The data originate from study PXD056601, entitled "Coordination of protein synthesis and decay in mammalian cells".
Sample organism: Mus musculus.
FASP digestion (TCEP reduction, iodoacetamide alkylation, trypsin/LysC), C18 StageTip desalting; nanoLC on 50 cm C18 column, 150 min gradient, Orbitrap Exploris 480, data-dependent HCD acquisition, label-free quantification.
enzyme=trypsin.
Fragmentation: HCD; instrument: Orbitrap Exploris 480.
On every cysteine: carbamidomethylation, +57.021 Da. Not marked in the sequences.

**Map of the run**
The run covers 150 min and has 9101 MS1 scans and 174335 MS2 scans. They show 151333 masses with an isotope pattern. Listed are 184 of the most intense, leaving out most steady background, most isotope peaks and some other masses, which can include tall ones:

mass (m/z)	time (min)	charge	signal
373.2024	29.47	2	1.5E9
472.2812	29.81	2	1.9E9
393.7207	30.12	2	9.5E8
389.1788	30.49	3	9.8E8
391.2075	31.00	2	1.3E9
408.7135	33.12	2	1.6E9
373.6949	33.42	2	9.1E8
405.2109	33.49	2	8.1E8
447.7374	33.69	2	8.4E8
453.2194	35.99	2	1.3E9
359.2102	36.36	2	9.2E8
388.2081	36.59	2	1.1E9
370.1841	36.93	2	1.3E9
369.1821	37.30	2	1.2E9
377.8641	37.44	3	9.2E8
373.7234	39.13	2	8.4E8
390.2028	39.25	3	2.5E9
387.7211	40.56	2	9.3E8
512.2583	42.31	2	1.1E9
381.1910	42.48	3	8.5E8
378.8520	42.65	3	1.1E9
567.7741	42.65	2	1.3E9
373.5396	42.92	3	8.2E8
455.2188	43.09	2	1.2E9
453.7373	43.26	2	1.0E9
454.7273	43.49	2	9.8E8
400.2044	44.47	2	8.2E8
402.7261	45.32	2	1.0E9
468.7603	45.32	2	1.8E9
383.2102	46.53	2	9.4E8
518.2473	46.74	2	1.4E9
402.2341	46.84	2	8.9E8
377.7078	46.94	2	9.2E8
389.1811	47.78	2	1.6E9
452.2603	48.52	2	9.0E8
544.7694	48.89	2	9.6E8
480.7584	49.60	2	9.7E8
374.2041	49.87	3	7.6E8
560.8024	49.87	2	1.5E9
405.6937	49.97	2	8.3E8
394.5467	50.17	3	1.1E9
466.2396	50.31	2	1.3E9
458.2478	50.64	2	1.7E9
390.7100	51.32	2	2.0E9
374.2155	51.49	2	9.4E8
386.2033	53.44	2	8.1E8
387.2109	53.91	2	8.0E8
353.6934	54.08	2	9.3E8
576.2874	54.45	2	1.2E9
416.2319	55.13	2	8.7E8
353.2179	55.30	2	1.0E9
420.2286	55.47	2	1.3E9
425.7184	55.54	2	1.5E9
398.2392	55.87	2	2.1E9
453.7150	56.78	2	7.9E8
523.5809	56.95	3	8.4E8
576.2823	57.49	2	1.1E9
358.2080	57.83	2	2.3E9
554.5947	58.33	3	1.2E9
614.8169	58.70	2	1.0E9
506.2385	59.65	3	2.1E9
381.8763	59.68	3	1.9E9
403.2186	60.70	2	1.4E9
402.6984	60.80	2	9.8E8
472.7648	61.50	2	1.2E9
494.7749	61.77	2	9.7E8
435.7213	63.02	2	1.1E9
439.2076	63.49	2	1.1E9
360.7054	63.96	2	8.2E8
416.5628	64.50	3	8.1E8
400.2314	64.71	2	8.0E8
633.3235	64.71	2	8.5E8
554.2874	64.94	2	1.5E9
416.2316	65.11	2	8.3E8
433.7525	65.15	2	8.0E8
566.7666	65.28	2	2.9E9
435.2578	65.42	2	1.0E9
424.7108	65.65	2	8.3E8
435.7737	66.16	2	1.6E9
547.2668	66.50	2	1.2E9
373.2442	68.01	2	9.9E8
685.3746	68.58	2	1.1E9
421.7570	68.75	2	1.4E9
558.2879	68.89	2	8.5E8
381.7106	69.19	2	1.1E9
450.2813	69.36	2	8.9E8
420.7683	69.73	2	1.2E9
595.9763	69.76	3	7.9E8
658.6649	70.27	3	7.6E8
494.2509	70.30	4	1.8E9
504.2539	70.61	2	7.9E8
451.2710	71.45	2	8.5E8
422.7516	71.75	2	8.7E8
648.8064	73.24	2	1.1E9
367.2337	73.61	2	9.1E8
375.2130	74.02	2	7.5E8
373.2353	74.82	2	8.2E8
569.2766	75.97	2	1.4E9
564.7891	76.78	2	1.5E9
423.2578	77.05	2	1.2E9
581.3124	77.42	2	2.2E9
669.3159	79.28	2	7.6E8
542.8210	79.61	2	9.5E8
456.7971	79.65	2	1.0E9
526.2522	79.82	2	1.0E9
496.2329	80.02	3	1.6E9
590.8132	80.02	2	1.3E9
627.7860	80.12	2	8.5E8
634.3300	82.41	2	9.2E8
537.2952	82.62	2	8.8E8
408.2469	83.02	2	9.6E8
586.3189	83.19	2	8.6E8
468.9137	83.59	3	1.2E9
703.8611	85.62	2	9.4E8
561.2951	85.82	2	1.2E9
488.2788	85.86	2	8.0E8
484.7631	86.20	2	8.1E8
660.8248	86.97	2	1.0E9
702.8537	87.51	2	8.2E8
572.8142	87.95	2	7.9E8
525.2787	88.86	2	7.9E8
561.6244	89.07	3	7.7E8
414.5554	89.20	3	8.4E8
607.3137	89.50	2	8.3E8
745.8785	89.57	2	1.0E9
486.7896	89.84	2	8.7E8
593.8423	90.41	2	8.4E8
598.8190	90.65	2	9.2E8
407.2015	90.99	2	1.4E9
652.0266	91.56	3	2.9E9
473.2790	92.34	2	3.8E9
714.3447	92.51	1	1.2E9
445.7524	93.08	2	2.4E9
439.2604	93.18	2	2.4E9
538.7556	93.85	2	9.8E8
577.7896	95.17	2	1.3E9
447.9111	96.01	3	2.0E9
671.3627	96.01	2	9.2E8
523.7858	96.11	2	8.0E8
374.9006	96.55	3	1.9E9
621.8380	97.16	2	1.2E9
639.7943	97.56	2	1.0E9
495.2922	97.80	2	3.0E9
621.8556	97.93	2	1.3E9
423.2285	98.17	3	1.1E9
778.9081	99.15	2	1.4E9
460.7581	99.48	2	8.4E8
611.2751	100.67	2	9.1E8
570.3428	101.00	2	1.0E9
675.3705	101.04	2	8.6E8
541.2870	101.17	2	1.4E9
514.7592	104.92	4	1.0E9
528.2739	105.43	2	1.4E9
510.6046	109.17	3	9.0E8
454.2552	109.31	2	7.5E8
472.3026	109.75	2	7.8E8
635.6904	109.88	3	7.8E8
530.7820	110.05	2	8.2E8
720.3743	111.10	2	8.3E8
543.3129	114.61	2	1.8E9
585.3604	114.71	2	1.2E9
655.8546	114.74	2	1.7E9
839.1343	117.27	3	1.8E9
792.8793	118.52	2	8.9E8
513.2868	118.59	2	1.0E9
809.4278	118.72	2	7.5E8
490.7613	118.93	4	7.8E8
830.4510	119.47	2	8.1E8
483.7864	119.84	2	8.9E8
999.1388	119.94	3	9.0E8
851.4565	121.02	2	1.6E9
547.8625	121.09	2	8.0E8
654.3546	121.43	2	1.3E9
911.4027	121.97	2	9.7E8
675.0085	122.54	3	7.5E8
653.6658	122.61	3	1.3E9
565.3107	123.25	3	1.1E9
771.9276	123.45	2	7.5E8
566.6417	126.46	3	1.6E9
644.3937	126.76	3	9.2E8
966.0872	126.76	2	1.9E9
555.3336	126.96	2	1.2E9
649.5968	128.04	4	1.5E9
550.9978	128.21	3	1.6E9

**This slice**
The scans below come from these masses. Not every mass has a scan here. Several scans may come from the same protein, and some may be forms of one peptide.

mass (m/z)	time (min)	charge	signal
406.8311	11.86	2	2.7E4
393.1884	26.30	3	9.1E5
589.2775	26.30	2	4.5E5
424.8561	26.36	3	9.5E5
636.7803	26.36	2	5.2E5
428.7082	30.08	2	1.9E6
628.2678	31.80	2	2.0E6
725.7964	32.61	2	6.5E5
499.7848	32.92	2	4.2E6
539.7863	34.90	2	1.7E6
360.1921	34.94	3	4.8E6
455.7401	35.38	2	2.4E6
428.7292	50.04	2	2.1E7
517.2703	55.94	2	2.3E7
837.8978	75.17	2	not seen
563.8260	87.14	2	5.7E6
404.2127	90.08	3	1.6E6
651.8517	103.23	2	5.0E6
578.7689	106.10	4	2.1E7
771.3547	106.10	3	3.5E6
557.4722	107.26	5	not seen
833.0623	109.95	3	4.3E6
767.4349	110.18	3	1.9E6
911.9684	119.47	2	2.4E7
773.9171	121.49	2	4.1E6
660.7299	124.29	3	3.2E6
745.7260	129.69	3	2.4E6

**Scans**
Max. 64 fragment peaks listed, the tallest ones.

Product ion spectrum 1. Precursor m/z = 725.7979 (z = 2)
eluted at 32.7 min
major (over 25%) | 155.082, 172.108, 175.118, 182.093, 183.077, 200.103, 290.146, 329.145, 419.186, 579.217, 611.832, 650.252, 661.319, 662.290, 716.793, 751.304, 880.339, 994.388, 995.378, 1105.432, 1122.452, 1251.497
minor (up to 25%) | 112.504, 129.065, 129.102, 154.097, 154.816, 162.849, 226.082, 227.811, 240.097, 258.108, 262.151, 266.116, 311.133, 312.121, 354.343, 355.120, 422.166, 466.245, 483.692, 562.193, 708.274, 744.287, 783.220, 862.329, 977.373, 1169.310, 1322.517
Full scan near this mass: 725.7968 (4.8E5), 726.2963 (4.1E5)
Annotation: 172.108 -> a2; 175.118 -> y1; 182.093 -> b2-H2O; 183.077 -> b2-NH3; 200.103 -> b2; 240.097 -> internal EQ-H2O; 258.108 -> internal EQ; 290.146 -> y2; 311.133 -> b3-H2O; 312.121 -> b3-NH3; 329.145 -> b3; 419.186 -> y3; 562.193 -> y4-NH3; 579.217 -> y4; 650.252 -> y5; 716.793 -> precursor-H2O++; 751.304 -> y6; 862.329 -> y7-H2O; 880.339 -> y7; 977.373 -> y8-NH3; 994.388 -> y8; 1105.432 -> y9-NH3; 1122.452 -> y9; 1251.497 -> y10; 1322.517 -> y11
Possible identities:
1. QAEQNETACEDR: 99%
From: Uridine-cytidine kinase-like 1 (Uckl1, Q91YL3)

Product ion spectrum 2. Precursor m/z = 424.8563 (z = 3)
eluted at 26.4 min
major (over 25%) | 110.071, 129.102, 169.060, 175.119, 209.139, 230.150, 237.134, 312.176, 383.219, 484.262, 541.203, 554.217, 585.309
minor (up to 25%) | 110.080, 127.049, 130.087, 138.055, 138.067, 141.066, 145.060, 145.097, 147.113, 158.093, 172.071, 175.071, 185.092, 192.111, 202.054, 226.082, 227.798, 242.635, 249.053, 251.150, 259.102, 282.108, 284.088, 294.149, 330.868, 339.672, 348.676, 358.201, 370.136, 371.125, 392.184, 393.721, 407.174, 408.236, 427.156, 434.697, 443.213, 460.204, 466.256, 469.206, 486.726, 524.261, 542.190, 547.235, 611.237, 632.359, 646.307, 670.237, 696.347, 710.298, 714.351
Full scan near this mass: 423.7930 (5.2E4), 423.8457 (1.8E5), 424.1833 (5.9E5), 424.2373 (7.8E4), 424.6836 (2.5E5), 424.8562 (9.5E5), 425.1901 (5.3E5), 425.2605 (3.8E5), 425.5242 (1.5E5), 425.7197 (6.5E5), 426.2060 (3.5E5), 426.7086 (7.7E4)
Annotation: 110.071 -> imm. H; 127.049 -> internal SG-H2O; 145.060 -> internal SG; 158.093 -> a2; 169.060 -> b2-NH3; 172.071 -> internal GN; 175.119 -> y1; 192.111 -> y3++; 242.635 -> y4++; 259.102 -> internal SGN; 284.088 -> b3-NH3; 312.176 -> y2; 348.676 -> y6-H2O++; 370.136 -> b4-H2O; 371.125 -> b4-NH3; 383.219 -> y3; 427.156 -> b5-H2O; 434.697 -> y8-NH3++; 443.213 -> y8++; 466.256 -> y4-H2O; 484.262 -> y4; 486.726 -> y9++; 541.203 -> b6-H2O; 542.190 -> b6-NH3; 585.309 -> y5; 670.237 -> b7-H2O; 696.347 -> y6-H2O; 714.351 -> y6
Possible identities:
1. QGDSGNETTAHR: 99%
From: CKLF-like MARVEL transmembrane domain-containing protein 3 (Cmtm3, Q99LJ5)

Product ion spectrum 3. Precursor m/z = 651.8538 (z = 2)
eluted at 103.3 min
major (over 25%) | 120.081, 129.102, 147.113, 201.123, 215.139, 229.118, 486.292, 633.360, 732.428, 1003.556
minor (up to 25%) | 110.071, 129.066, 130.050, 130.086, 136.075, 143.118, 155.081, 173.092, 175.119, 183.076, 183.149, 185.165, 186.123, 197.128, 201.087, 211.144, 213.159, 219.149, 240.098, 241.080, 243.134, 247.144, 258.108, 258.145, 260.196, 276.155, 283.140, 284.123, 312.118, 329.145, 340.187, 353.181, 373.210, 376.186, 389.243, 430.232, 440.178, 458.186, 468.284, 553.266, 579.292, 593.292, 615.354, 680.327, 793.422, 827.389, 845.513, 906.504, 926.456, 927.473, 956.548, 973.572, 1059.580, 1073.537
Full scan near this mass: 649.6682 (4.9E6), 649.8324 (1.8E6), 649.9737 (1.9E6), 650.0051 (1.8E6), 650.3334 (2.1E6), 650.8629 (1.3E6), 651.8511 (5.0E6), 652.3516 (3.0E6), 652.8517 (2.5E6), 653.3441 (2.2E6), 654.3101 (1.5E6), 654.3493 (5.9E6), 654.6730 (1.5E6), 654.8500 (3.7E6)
Annotation: 120.081 -> imm. F; 129.102 -> y1-H2O; 130.086 -> y1-NH3; 147.113 -> y1; 173.092 -> a2; 183.076 -> b2-H2O; 183.149 -> internal PL-CO; 185.165 -> internal LV-CO; 201.087 -> b2; 211.144 -> internal PL; 213.159 -> internal LV; 215.139 -> internal LE-CO; 219.149 -> internal VF-CO; 240.098 -> internal EQ-H2O; 243.134 -> internal LE; 247.144 -> internal VF; 258.108 -> internal EQ; 258.145 -> y2-H2O; 276.155 -> y2; 312.118 -> b3-H2O; 329.145 -> internal AEQ; 340.187 -> internal PLE; 389.243 -> y3; 440.178 -> b4-H2O; 458.186 -> b4; 468.284 -> y4-H2O; 486.292 -> y4; 553.266 -> b5-H2O; 615.354 -> y5-H2O; 633.360 -> y5; 732.428 -> y6; 845.513 -> y7; 956.548 -> y8-NH3; 973.572 -> y8
Possible identities:
1. EAEQLVFPLEK: 90%
From: U3 small nucleolar RNA-associated protein 14 homolog A (Utp14a, Q640M1)

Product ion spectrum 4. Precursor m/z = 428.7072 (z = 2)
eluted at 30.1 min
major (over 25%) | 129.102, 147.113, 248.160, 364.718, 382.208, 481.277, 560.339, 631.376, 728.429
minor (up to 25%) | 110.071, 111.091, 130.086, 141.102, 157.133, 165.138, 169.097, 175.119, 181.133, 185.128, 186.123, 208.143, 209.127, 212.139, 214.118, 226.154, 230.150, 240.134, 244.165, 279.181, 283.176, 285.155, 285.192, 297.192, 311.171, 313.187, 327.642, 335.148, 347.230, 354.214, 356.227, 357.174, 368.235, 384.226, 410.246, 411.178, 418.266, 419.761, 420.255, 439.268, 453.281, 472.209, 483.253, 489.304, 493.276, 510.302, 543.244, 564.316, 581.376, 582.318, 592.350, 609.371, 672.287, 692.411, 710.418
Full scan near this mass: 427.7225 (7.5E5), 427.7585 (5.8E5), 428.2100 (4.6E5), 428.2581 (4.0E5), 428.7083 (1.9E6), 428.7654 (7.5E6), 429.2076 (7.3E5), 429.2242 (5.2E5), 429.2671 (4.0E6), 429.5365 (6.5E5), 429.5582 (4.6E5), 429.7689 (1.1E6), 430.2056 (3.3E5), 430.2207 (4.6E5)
Annotation: 110.071 -> imm. H; 157.133 -> a2; 175.119 -> y1; 185.128 -> b2; 327.642 -> y5-H2O++; 335.148 -> y2; 472.209 -> y3; 543.244 -> y4; 672.287 -> y5
Possible identities:
1. ALEAHCR: 90%
From: Serine/threonine-protein phosphatase 2A 56 kDa regulatory subunit gamma isoform (Ppp2r5c, Q60996)
Further peaks fit a co-eluting peptide: KPAAAAVTK [z=2] - 147.113 -> y1; 226.154 -> b2; 248.160 -> y2; 297.192 -> b3; 347.230 -> y3; 418.266 -> y4; 439.268 -> b5; 489.304 -> y5; 510.302 -> b6; 560.339 -> y6; 609.371 -> b7; 631.376 -> y7; 710.418 -> b8; 728.429 -> y8

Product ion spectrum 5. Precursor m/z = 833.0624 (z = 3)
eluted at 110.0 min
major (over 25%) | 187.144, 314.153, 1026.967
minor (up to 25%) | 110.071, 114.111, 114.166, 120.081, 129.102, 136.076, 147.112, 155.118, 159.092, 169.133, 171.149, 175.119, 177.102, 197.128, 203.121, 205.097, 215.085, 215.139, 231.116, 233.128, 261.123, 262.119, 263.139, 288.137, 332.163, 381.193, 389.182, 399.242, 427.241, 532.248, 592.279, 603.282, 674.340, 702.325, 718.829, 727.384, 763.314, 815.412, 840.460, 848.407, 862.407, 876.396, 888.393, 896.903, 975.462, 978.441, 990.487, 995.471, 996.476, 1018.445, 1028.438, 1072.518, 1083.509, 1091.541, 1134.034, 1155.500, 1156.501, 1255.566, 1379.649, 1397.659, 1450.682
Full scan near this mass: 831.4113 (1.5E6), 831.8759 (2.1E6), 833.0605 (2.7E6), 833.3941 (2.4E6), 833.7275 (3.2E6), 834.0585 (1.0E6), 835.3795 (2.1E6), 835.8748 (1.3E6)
Annotation: none
Possible identities: no reliable match

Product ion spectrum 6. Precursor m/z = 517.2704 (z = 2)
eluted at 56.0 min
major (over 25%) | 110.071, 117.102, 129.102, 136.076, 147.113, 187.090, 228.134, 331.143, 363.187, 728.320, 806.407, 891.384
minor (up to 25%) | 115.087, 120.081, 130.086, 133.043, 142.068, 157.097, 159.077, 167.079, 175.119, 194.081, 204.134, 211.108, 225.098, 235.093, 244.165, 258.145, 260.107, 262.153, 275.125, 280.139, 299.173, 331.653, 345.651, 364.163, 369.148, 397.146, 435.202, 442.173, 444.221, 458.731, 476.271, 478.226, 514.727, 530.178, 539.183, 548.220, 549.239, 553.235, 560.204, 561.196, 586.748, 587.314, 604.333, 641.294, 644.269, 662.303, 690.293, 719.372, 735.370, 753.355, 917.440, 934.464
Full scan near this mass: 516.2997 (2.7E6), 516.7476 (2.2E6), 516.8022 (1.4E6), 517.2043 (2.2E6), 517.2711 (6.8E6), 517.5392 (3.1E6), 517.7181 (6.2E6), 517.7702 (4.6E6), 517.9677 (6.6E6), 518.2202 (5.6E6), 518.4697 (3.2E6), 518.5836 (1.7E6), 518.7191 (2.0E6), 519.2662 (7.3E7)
Annotation: 129.102 -> y1-H2O; 130.086 -> y1-NH3; 147.113 -> y1; 211.108 -> b2-NH3; 228.134 -> b2; 258.145 -> y2-H2O; 299.173 -> b3; 331.143 -> internal QAM; 363.187 -> y3; 458.731 -> y8-H2O++; 476.271 -> y4; 604.333 -> y5; 735.370 -> y6; 806.407 -> y7; 917.440 -> y8-NH3; 934.464 -> y8
Possible identities:
1. VQAMQISEK: 99%
From: Protein CDV3 (Cdv3, Q4VAA2)

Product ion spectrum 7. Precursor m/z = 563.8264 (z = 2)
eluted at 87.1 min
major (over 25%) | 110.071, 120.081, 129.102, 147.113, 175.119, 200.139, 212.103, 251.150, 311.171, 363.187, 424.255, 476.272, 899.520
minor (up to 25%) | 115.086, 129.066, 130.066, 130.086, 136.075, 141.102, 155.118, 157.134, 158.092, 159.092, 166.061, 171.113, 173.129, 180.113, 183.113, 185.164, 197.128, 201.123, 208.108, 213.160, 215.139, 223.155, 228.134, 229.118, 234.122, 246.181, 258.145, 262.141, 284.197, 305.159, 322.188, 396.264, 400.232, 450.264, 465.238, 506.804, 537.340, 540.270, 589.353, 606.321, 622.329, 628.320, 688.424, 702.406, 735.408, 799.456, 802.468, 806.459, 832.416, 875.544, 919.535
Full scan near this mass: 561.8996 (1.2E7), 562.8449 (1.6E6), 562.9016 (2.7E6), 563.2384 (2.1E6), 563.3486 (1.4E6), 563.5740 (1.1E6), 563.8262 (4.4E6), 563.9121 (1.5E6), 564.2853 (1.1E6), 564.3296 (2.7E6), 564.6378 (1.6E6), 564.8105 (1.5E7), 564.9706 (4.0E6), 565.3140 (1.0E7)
Annotation: 129.102 -> y1-H2O; 130.086 -> y1-NH3; 147.113 -> y1; 200.139 -> a2; 228.134 -> b2; 258.145 -> y2-H2O; 311.171 -> internal PNV; 363.187 -> y3; 424.255 -> internal LPNV; 450.264 -> y8++; 476.272 -> y4; 506.804 -> y9++; 537.340 -> internal PNVII; 589.353 -> y5; 688.424 -> y6; 802.468 -> y7; 899.520 -> y8
Possible identities:
1. NLPNVIISEK: 99%
From: U3 small nucleolar RNA-associated protein 14 homolog A (Utp14a, Q640M1) (or a close relative)

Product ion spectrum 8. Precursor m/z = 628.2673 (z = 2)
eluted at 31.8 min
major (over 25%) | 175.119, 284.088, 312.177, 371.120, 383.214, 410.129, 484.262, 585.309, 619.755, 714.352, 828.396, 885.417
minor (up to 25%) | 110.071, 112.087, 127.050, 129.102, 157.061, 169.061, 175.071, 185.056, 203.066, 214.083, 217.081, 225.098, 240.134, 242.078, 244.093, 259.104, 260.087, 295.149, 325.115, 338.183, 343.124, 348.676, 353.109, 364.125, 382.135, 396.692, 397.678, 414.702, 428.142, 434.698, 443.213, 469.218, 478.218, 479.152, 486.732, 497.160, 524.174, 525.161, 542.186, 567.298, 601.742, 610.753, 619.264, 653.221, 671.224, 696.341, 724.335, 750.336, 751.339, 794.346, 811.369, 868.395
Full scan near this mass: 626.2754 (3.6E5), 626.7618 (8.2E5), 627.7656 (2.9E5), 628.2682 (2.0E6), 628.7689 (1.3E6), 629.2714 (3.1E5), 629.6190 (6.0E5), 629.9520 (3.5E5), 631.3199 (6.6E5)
Relative to scan 2, this peptide measures about 17.03 Da lighter. Recurring here: scan 2's y1, y2, y3, y4, y5, y6, y8++ and y9++.
Annotation: 110.071 -> imm. H; 112.087 -> imm. R-NH3; 169.061 -> b2; 175.071 -> internal DS-CO; 175.119 -> y1; 185.056 -> internal DS-H2O; 203.066 -> internal DS; 242.078 -> internal GDS-H2O; 244.093 -> internal NE; 259.104 -> internal SGN; 260.087 -> internal GDS; 284.088 -> b3; 295.149 -> y2-NH3; 312.177 -> y2; 343.124 -> a4; 348.676 -> y6-H2O++; 353.109 -> b4-H2O; 371.120 -> b4; 383.214 -> y3; 410.129 -> b5-H2O; 414.702 -> y7++; 428.142 -> b5; 434.698 -> y8-NH3++; 443.213 -> y8++; 478.218 -> y9-NH3++; 484.262 -> y4; 486.732 -> y9++; 524.174 -> b6-H2O; 525.161 -> b6-NH3; 542.186 -> b6; 567.298 -> y5-H2O; 585.309 -> y5; 619.264 -> precursor-H2O++; 619.755 -> precursor-NH3++; 653.221 -> b7-H2O; 671.224 -> b7; 696.341 -> y6-H2O; 714.352 -> y6; 811.369 -> y7-NH3; 828.396 -> y7; 868.395 -> y8-NH3; 885.417 -> y8
Possible identities:
1. [Gln->pyro-Glu]-QGDSGNETTAHR: 99%
From: CKLF-like MARVEL transmembrane domain-containing protein 3 (Cmtm3, Q99LJ5)

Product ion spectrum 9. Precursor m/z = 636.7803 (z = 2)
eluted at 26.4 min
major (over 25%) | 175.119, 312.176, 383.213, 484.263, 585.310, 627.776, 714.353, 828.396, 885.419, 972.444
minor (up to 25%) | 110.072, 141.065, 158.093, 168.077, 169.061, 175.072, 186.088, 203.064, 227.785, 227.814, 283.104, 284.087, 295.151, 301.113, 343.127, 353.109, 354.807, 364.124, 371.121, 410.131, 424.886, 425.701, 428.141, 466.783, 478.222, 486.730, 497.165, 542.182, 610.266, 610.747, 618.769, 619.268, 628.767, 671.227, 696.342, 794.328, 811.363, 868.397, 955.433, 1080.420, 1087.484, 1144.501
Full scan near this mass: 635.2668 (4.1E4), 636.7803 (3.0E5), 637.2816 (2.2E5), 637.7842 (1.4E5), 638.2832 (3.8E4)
Same neutral mass as scan 2, at another charge and at about the same time. The peaks in common include scan 2's y1, y2, y3, y4, y5, y6 and y9++.
Annotation: 110.072 -> imm. H; 158.093 -> a2; 168.077 -> b2-H2O; 169.061 -> b2-NH3; 175.119 -> y1; 186.088 -> b2; 283.104 -> b3-H2O; 284.087 -> b3-NH3; 295.151 -> y2-NH3; 301.113 -> b3; 312.176 -> y2; 371.121 -> b4-NH3; 383.213 -> y3; 428.141 -> b5-NH3; 478.222 -> y9-NH3++; 484.263 -> y4; 486.730 -> y9++; 542.182 -> b6-NH3; 585.310 -> y5; 627.776 -> precursor-H2O++; 671.227 -> b7-NH3; 696.342 -> y6-H2O; 714.353 -> y6; 811.363 -> y7-NH3; 828.396 -> y7; 868.397 -> y8-NH3; 885.419 -> y8; 955.433 -> y9-NH3; 972.444 -> y9; 1080.420 -> b11-H2O; 1087.484 -> y10; 1144.501 -> y11
Possible identities:
1. QGDSGNETTAHR: 99%
From: CKLF-like MARVEL transmembrane domain-containing protein 3 (Cmtm3, Q99LJ5)

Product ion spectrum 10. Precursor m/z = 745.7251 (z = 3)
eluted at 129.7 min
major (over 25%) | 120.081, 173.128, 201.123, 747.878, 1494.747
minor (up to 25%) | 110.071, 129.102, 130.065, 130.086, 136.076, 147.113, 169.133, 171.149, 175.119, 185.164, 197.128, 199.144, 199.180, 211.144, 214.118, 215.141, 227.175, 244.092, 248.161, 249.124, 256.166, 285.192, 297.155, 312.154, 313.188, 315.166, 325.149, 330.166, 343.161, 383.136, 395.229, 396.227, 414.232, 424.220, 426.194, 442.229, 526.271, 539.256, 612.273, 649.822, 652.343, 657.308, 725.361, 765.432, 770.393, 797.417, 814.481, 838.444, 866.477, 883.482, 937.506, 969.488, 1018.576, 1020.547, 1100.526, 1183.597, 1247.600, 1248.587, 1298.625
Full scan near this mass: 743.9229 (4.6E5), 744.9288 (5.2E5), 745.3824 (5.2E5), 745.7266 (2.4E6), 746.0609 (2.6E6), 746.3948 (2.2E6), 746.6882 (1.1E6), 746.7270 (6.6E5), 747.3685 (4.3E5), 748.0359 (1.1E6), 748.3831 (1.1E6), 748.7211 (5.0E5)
Annotation: 110.071 -> imm. H; 120.081 -> imm. F; 129.102 -> y1-H2O; 130.086 -> y1-NH3; 136.076 -> imm. Y; 147.113 -> y1; 169.133 -> internal VP-CO; 171.149 -> internal VV-CO; 173.128 -> a2; 197.128 -> internal VP; 199.144 -> internal VV; 199.180 -> internal LL-CO; 201.123 -> b2; 214.118 -> internal GGV; 227.175 -> internal LL; 244.092 -> internal EGG; 248.161 -> y2; 249.124 -> internal FT; 256.166 -> internal GVV; 312.154 -> b3-H2O; 313.188 -> internal GGVV; 330.166 -> b3; 343.161 -> internal EGGV; 395.229 -> y3; 426.194 -> b5-H2O; 526.271 -> y4; 612.273 -> internal PVDYH; 649.822 -> y10++; 657.308 -> y5; 725.361 -> internal PVDYHL; 747.878 -> y12++; 770.393 -> y6; 797.417 -> y13++; 883.482 -> y7; 1183.597 -> y9; 1298.625 -> y10; 1494.747 -> y12
Possible identities:
1. SLEGGVVVPVDYHLLMMFTK: 99%
From: Xyloside xylosyltransferase 1 (Xxylt1, Q3U4G3)
Further peaks fit a co-eluting peptide: VFDFELSSEDMATLLSYNR [z=3] - 175.119 -> y1; 539.256 -> y4; 652.343 -> y5; 866.477 -> y7; 937.506 -> y8

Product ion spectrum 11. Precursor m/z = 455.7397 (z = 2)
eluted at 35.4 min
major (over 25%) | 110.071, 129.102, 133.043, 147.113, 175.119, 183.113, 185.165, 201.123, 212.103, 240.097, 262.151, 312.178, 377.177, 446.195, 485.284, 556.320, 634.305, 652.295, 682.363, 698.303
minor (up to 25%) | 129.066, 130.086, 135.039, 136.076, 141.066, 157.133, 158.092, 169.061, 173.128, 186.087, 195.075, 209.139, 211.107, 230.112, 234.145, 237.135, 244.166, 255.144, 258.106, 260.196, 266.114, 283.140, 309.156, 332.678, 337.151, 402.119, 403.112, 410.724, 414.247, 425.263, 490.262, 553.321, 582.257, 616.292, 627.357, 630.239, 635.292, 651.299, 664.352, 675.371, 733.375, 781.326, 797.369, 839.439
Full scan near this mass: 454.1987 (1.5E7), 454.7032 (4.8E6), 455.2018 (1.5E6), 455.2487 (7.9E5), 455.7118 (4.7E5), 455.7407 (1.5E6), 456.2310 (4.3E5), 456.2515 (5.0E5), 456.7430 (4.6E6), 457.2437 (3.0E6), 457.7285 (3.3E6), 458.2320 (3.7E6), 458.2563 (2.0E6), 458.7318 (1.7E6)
Annotation: 110.071 -> imm. H; 158.092 -> y1-NH3; 175.119 -> y1; 201.123 -> a2; 211.107 -> b2-H2O; 312.178 -> y2; 332.678 -> y5-H2O++; 425.263 -> y3; 553.321 -> y4; 664.352 -> y5-H2O; 682.363 -> y5
Possible identities:
1. EVEQIHR: 98%
From: U3 small nucleolar RNA-associated protein 14 homolog A (Utp14a, Q640M1)

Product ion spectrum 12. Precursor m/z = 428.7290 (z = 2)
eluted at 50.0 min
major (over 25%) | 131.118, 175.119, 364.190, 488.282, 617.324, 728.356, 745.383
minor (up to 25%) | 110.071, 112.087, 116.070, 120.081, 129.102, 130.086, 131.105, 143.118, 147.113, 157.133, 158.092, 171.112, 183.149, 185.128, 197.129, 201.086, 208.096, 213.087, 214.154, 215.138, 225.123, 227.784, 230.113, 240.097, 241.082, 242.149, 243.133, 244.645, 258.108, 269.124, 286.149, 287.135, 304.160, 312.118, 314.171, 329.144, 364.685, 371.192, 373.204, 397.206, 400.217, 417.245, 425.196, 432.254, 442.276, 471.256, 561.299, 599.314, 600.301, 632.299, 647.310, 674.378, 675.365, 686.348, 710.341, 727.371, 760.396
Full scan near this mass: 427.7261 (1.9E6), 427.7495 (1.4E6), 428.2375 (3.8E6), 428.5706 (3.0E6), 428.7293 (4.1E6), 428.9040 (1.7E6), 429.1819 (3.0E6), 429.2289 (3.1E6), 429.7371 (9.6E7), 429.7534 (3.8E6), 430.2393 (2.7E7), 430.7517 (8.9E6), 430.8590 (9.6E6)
Annotation: 112.087 -> imm. R-NH3; 158.092 -> y1-NH3; 175.119 -> y1; 197.129 -> a2; 208.096 -> b2-NH3; 225.123 -> b2; 286.149 -> y2-H2O; 287.135 -> y2-NH3; 304.160 -> y2; 397.206 -> a4; 425.196 -> b4; 432.254 -> y3; 561.299 -> y4
Possible identities:
1. [Gln->pyro-Glu]-QLAEKER: 90%
From: Protein Hook homolog 1 (Hook1, Q8BIL5)

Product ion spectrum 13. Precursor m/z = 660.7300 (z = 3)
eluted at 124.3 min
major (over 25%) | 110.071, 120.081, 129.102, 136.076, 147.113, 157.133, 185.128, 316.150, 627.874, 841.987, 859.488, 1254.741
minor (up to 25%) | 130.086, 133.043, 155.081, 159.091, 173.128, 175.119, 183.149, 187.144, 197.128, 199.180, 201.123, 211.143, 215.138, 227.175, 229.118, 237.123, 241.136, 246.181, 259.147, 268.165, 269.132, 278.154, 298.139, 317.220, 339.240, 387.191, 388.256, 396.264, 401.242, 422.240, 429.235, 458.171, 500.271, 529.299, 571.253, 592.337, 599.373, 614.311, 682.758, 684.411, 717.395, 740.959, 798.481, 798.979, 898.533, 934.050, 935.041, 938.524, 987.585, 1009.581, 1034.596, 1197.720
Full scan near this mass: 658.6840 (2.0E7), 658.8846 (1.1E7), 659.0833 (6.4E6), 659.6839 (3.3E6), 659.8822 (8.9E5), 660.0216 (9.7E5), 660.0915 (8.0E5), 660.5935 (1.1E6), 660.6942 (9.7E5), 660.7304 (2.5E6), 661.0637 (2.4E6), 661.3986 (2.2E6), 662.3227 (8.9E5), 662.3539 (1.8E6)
Annotation: 129.102 -> y1-H2O; 130.086 -> y1-NH3; 147.113 -> y1; 155.081 -> internal GP; 157.133 -> a2; 173.128 -> internal LS-CO; 183.149 -> internal PL-CO; 185.128 -> b2; 199.180 -> internal LL-CO; 201.123 -> internal LS; 211.143 -> internal PL; 227.175 -> internal LL; 229.118 -> internal DL; 246.181 -> y2; 268.165 -> internal LGP; 298.139 -> internal LSD-H2O; 316.150 -> internal LSD; 317.220 -> y3; 339.240 -> internal PLK; 387.191 -> internal ALSD; 388.256 -> y4; 429.235 -> internal LSDL; 500.271 -> b5; 627.874 -> y13++; 684.411 -> y14++; 740.959 -> y15++; 841.987 -> y17++; 859.488 -> y9; 898.533 -> y18++; 934.050 -> y19++; 987.585 -> y10; 1197.720 -> y12; 1254.741 -> y13
Possible identities:
1. LALSDLLGPLKPSSSLAAVK: 99%
From: U3 small nucleolar RNA-associated protein 14 homolog A (Utp14a, Q640M1)

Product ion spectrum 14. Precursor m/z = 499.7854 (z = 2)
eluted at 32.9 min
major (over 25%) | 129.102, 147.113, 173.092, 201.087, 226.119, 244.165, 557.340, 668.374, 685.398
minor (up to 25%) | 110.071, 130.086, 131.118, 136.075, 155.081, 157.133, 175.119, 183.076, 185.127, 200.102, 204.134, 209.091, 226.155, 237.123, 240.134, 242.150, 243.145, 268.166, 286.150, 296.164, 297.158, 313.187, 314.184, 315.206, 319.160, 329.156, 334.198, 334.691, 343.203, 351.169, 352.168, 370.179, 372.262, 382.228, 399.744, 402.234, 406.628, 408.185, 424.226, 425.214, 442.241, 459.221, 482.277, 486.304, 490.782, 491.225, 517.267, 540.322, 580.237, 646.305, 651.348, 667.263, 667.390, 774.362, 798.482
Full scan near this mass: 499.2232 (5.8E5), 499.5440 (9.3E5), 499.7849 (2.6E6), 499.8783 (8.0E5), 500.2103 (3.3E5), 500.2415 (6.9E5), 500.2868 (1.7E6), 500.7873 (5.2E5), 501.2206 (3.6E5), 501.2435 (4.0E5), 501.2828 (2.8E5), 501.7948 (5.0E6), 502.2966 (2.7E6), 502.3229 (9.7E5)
Annotation: 129.102 -> y1-H2O; 130.086 -> y1-NH3; 147.113 -> y1; 157.133 -> internal AI-CO; 173.092 -> a2; 183.076 -> b2-H2O; 185.127 -> internal AI; 200.102 -> internal QA; 201.087 -> b2; 226.155 -> y2-H2O; 242.150 -> internal IQ; 243.145 -> internal NK; 244.165 -> y2; 296.164 -> b3-H2O; 313.187 -> internal AIQ; 314.184 -> internal ANK; 334.691 -> y6-NH3++; 343.203 -> y6++; 372.262 -> y3; 399.744 -> y7++; 442.241 -> internal QANK; 486.304 -> y4; 490.782 -> precursor-H2O++; 557.340 -> y5; 668.374 -> y6-NH3; 685.398 -> y6; 798.482 -> y7
Possible identities:
1. EAIQANKPK: 99%
From: U3 small nucleolar RNA-associated protein 14 homolog A (Utp14a, Q640M1)

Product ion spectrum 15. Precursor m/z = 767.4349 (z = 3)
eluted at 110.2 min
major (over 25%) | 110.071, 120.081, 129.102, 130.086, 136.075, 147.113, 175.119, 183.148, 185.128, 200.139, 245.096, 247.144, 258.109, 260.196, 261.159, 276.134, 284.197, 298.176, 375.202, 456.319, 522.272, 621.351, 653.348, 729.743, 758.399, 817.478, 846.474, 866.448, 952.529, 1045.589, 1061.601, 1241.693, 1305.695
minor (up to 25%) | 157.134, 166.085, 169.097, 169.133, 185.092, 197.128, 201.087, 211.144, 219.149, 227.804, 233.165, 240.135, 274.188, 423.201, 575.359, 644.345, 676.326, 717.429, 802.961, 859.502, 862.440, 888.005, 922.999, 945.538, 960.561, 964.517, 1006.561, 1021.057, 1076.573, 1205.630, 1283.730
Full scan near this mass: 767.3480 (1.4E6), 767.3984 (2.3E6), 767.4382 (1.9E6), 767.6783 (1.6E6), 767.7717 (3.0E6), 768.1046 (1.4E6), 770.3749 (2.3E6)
Annotation: 110.071 -> imm. H; 129.102 -> y1-H2O; 130.086 -> y1-NH3; 147.113 -> y1; 183.148 -> a2; 211.144 -> b2; 260.196 -> y2; 284.197 -> internal AIV; 298.176 -> b3; 456.319 -> y4; 729.743 -> y21+++; 802.961 -> y15++; 859.502 -> y16++; 888.005 -> y17++; 922.999 -> b18++; 952.529 -> y18++; 1021.057 -> b20++; 1045.589 -> y20++; 1283.730 -> y12
Possible identities:
1. LPSVEGLHAIVVSDRDGVPVIK: 90%
From: Ragulator complex protein LAMTOR3 (Lamtor3, O88653)

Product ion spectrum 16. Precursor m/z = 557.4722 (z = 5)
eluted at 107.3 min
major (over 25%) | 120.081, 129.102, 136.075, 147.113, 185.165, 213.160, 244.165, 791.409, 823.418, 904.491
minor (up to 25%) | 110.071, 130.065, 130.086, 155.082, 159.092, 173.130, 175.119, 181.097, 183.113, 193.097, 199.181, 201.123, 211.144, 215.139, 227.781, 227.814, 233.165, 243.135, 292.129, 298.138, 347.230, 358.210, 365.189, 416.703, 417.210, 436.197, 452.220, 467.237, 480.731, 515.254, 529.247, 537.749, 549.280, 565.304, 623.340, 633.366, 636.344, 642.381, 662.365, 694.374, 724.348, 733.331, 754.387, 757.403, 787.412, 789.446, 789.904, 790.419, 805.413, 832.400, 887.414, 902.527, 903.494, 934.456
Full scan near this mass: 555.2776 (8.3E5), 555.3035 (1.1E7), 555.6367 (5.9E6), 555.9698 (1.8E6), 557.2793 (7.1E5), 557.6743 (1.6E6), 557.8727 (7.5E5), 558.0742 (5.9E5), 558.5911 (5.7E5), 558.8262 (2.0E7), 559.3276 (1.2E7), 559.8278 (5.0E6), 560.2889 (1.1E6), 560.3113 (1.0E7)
Annotation: 110.071 -> imm. H; 129.102 -> y1-H2O; 130.086 -> y1-NH3; 147.113 -> y1; 365.189 -> y3; 416.703 -> b7++; 452.220 -> y4; 480.731 -> b8++; 529.247 -> b9-NH3++; 537.749 -> b9++; 565.304 -> y5; 733.331 -> b6; 754.387 -> y13++; 789.904 -> y14++; 832.400 -> b7
Possible identities:
1. EHHLSEVQNMASEEKLEQVLSSMK: 90%
From: Isocitrate dehydrogenase [NAD] subunit, mitochondrial (Idh3b, Q91VA7)

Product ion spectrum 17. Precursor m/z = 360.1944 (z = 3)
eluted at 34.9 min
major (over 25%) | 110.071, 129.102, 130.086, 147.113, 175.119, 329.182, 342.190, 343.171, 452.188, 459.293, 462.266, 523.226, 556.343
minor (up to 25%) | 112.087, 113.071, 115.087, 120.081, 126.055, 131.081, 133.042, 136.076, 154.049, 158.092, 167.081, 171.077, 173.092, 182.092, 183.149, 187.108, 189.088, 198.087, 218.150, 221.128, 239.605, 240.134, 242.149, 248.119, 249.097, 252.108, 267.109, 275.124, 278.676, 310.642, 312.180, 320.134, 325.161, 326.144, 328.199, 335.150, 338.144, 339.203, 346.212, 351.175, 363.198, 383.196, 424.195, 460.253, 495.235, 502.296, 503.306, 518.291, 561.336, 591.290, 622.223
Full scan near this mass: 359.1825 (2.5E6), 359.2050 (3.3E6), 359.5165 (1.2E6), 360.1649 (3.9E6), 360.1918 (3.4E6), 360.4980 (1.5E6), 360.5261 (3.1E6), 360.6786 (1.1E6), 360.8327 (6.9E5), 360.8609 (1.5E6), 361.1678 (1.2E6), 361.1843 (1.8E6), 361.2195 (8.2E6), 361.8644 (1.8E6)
Annotation: 110.071 -> imm. H; 129.102 -> y1-H2O; 130.086 -> y1-NH3; 147.113 -> y1; 173.092 -> a2; 218.150 -> y2; 278.676 -> y5++; 310.642 -> b6++; 320.134 -> b3-H2O; 328.199 -> y3-H2O; 329.182 -> y3-NH3; 338.144 -> b3; 339.203 -> internal PLQ; 346.212 -> y3; 424.195 -> a4; 452.188 -> b4; 459.293 -> y4; 523.226 -> b5; 556.343 -> y5
Possible identities:
1. AEHNAPLQAK: 99%
From: Xyloside xylosyltransferase 1 (Xxylt1, Q3U4G3)

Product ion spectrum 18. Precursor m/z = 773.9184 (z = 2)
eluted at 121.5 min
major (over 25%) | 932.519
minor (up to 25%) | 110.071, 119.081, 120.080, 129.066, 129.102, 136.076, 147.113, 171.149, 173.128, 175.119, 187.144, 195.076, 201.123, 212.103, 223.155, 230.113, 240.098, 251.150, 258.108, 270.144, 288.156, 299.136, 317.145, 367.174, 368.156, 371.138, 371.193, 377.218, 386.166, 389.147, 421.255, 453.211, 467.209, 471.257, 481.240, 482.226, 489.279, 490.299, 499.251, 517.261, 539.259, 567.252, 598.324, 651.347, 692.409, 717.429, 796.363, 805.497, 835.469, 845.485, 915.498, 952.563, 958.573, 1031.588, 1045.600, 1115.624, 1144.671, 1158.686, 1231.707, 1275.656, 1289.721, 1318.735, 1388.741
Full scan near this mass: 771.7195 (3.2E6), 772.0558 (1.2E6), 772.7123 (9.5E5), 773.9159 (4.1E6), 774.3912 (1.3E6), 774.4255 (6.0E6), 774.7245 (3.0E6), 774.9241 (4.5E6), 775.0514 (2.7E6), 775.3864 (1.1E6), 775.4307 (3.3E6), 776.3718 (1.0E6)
Annotation: 175.119 -> y1; 230.113 -> a2; 240.098 -> b2-H2O; 258.108 -> b2; 371.138 -> b3-H2O; 377.218 -> y3; 389.147 -> b3; 490.299 -> y4; 717.429 -> y6; 845.485 -> y7; 958.573 -> y8; 1045.600 -> y9; 1158.686 -> y10; 1289.721 -> y11
Possible identities:
1. EQMISLQNLLTTR: 99%
From: U3 small nucleolar RNA-associated protein 14 homolog A (Utp14a, Q640M1)
Further peaks fit a co-eluting peptide: TQHLSNDHICYFLYQILR [z=3] - 367.174 -> b3; 692.409 -> y5; 796.363 -> b7; 805.497 -> y6; 952.563 -> y7; 1115.624 -> y8; 1275.656 -> y9; 1388.741 -> y10

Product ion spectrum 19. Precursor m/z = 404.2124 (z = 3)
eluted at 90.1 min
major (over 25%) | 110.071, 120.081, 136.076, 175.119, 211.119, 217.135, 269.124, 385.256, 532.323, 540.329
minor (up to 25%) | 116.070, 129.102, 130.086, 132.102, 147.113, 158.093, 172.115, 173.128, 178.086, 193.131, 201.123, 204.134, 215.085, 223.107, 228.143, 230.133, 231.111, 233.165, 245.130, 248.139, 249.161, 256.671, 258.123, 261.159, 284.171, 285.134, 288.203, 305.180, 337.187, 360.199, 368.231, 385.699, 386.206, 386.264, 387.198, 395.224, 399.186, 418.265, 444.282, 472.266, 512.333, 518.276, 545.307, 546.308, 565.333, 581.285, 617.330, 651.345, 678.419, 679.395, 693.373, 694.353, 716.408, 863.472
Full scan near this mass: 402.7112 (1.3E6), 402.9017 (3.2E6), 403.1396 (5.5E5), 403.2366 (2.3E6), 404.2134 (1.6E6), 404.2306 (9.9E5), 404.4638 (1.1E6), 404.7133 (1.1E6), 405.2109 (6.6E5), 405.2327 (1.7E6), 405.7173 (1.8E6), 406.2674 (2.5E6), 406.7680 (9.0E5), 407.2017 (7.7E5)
Annotation: 110.071 -> imm. H; 120.081 -> imm. F; 129.102 -> y1-H2O; 130.086 -> y1-NH3; 136.076 -> imm. Y; 147.113 -> y1; 223.107 -> a2; 284.171 -> y2; 518.276 -> y4; 617.330 -> y5; 693.373 -> b6; 716.408 -> y6; 863.472 -> y7
Possible identities:
1. YSPFVVSFHK: 98%
From: Inositol-trisphosphate 3-kinase C (Itpkc, Q7TS72)

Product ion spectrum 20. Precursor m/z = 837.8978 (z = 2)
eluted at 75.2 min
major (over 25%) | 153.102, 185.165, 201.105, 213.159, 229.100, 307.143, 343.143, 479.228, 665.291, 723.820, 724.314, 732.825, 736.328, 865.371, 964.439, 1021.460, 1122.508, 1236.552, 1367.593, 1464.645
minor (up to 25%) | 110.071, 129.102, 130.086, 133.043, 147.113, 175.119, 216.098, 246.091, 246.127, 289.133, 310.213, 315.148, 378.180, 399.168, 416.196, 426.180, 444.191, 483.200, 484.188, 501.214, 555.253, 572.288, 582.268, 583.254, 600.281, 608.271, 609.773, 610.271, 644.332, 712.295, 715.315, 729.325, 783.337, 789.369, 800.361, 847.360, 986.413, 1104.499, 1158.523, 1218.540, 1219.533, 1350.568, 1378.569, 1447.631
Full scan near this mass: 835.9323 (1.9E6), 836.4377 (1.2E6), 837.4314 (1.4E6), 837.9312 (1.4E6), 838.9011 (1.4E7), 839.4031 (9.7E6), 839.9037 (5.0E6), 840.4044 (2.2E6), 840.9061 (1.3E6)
Annotation: none
Possible identities: unassigned

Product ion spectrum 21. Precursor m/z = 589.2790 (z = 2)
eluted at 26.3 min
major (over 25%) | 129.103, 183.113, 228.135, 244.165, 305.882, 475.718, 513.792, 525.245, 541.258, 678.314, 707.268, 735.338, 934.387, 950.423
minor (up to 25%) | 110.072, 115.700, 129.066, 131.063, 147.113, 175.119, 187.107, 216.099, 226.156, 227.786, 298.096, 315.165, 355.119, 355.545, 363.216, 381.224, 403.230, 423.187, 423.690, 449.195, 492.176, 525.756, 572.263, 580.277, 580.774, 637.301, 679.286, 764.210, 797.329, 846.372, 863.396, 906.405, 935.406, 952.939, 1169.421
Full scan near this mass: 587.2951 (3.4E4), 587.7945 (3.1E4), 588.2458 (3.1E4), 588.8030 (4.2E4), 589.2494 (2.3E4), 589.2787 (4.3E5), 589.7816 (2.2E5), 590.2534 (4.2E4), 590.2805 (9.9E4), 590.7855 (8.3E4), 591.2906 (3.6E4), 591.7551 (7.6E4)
Annotation: 110.072 -> imm. H; 129.066 -> b2; 129.103 -> y1-H2O; 147.113 -> y1; 187.107 -> internal VS; 216.099 -> internal SQ; 226.156 -> y2-H2O; 228.135 -> b3; 244.165 -> y2; 298.096 -> internal HC; 315.165 -> b4; 355.119 -> internal GHC; 363.216 -> y3-H2O; 381.224 -> y3; 423.690 -> y7-NH3++; 475.718 -> y8++; 492.176 -> internal GHCH; 525.245 -> y9++; 541.258 -> y4; 580.277 -> precursor-H2O++; 580.774 -> precursor-NH3++; 637.301 -> b7; 678.314 -> y5; 735.338 -> y6; 797.329 -> b8; 846.372 -> y7-NH3; 863.396 -> y7; 906.405 -> a9; 934.387 -> b9; 950.423 -> y8
Possible identities:
1. GAVSQGHCHPK: 99%
From: Ornithine aminotransferase, mitochondrial (Oat, P29758)

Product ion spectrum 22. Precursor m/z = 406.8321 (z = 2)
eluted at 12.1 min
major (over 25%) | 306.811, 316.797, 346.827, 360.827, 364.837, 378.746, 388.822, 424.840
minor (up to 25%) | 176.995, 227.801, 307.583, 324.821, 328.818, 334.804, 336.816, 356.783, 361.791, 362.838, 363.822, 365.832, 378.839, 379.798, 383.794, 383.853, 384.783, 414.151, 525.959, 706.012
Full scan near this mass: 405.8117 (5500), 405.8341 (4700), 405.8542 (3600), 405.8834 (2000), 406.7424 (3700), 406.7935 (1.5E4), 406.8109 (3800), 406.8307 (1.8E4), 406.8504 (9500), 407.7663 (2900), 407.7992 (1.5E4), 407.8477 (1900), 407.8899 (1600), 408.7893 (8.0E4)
Annotation: none
Possible identities: no confident match

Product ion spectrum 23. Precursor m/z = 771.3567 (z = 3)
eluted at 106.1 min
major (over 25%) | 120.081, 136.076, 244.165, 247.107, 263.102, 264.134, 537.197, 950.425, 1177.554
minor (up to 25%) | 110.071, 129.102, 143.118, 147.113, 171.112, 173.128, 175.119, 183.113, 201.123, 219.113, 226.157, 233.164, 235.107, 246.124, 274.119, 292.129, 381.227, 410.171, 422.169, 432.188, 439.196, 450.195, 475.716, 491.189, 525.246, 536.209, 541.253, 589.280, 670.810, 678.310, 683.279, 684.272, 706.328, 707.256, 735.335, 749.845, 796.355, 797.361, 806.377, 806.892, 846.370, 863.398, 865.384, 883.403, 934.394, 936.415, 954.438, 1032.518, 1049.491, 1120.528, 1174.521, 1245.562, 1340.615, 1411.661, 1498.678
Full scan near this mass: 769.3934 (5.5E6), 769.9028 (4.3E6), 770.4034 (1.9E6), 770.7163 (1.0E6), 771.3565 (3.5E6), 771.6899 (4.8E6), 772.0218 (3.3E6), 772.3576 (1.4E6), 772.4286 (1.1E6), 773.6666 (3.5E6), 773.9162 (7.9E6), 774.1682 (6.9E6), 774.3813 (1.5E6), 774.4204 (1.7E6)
Relative to scan 21, the neutral mass is about 1134.50 Da heavier. Shared peaks include scan 21's y3, y4, y5, y6, y7, y8, y8++ and y9++.
Annotation: 110.071 -> imm. H; 120.081 -> imm. F; 129.102 -> y1-H2O; 136.076 -> imm. Y; 143.118 -> internal AV-CO; 147.113 -> y1; 171.112 -> internal AV; 173.128 -> internal LS-CO; 183.113 -> internal LS-H2O; 201.123 -> internal LS; 226.157 -> y2-H2O; 235.107 -> internal AY; 244.165 -> y2; 263.102 -> internal FD; 264.134 -> a2; 274.119 -> b2-H2O; 292.129 -> b2; 381.227 -> y3; 410.171 -> internal FDF; 422.169 -> b3-NH3; 439.196 -> b3; 475.716 -> y8++; 525.246 -> y9++; 536.209 -> b4-H2O; 537.197 -> b4-NH3; 541.253 -> y4; 589.280 -> y11++; 670.810 -> y12++; 678.310 -> y5; 683.279 -> b5-H2O; 706.328 -> y13++; 735.335 -> y6; 749.845 -> y14++; 846.370 -> y7-NH3; 863.398 -> y7; 883.403 -> b7-H2O; 950.425 -> y8; 954.438 -> b8-H2O; 1049.491 -> y9; 1120.528 -> y10; 1174.521 -> b10-H2O; 1177.554 -> y11; 1245.562 -> b11-H2O; 1340.615 -> y12; 1411.661 -> y13; 1498.678 -> y14
Possible identities:
1. QYFDFLSAYGAVSQGHCHPK: 99%
From: Ornithine aminotransferase, mitochondrial (Oat, P29758)

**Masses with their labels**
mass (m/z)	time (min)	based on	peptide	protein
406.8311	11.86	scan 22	not assigned	-
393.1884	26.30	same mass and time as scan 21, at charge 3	GAVSQGHCHPK	Oat
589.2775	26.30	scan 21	GAVSQGHCHPK	Oat
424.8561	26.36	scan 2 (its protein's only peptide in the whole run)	QGDSGNETTAHR	Cmtm3 (rests on one peptide)
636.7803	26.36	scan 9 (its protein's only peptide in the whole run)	QGDSGNETTAHR	Cmtm3 (rests on one peptide)
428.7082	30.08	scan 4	ALEAHCR	Ppp2r5c
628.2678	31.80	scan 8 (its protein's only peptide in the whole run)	[Gln->pyro-Glu]-QGDSGNETTAHR	Cmtm3 (rests on one peptide)
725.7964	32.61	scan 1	QAEQNETACEDR	Uckl1
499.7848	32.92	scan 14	EAIQANKPK	Utp14a
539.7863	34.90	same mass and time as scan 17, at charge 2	AEHNAPLQAK	Xxylt1
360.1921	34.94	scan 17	AEHNAPLQAK	Xxylt1
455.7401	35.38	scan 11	EVEQIHR	Utp14a
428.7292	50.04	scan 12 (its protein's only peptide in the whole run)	[Gln->pyro-Glu]-QLAEKER	Hook1 (rests on one peptide)
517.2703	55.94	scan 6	VQAMQISEK	Cdv3
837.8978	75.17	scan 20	not assigned	-
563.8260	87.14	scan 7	NLPNVIISEK	Utp14a (or a close relative)
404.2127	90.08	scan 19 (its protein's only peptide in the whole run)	YSPFVVSFHK	Itpkc (rests on one peptide)
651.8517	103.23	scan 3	EAEQLVFPLEK	Utp14a
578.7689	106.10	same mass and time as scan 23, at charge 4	QYFDFLSAYGAVSQGHCHPK	Oat
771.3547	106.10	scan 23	QYFDFLSAYGAVSQGHCHPK	Oat
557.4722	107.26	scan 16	EHHLSEVQNMASEEKLEQVLSSMK	Idh3b
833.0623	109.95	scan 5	not assigned	-
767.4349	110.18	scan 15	LPSVEGLHAIVVSDRDGVPVIK	Lamtor3
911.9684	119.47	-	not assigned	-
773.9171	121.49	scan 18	EQMISLQNLLTTR	Utp14a
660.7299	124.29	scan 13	LALSDLLGPLKPSSSLAAVK	Utp14a
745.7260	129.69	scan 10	SLEGGVVVPVDYHLLMMFTK	Xxylt1

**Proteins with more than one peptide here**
- Scans 3, 7, 11, 13, 14 and 18: 6 peptides of U3 small nucleolar RNA-associated protein 14 homolog A (Utp14a, Q640M1). These scans cover residues 85-104, 124-130, 153-163, 552-564, 611-619 and 660-669 of its 767 residues. 1 of the peptides could also come from a close relative.
- Scans 10 and 17: 2 peptides of Xyloside xylosyltransferase 1 (Xxylt1, Q3U4G3). These scans cover residues 87-116 of its 392 residues.
- Scans 21 and 23: 2 peptides of Ornithine aminotransferase, mitochondrial (Oat, P29758). These scans cover residues 77-96 of its 439 residues.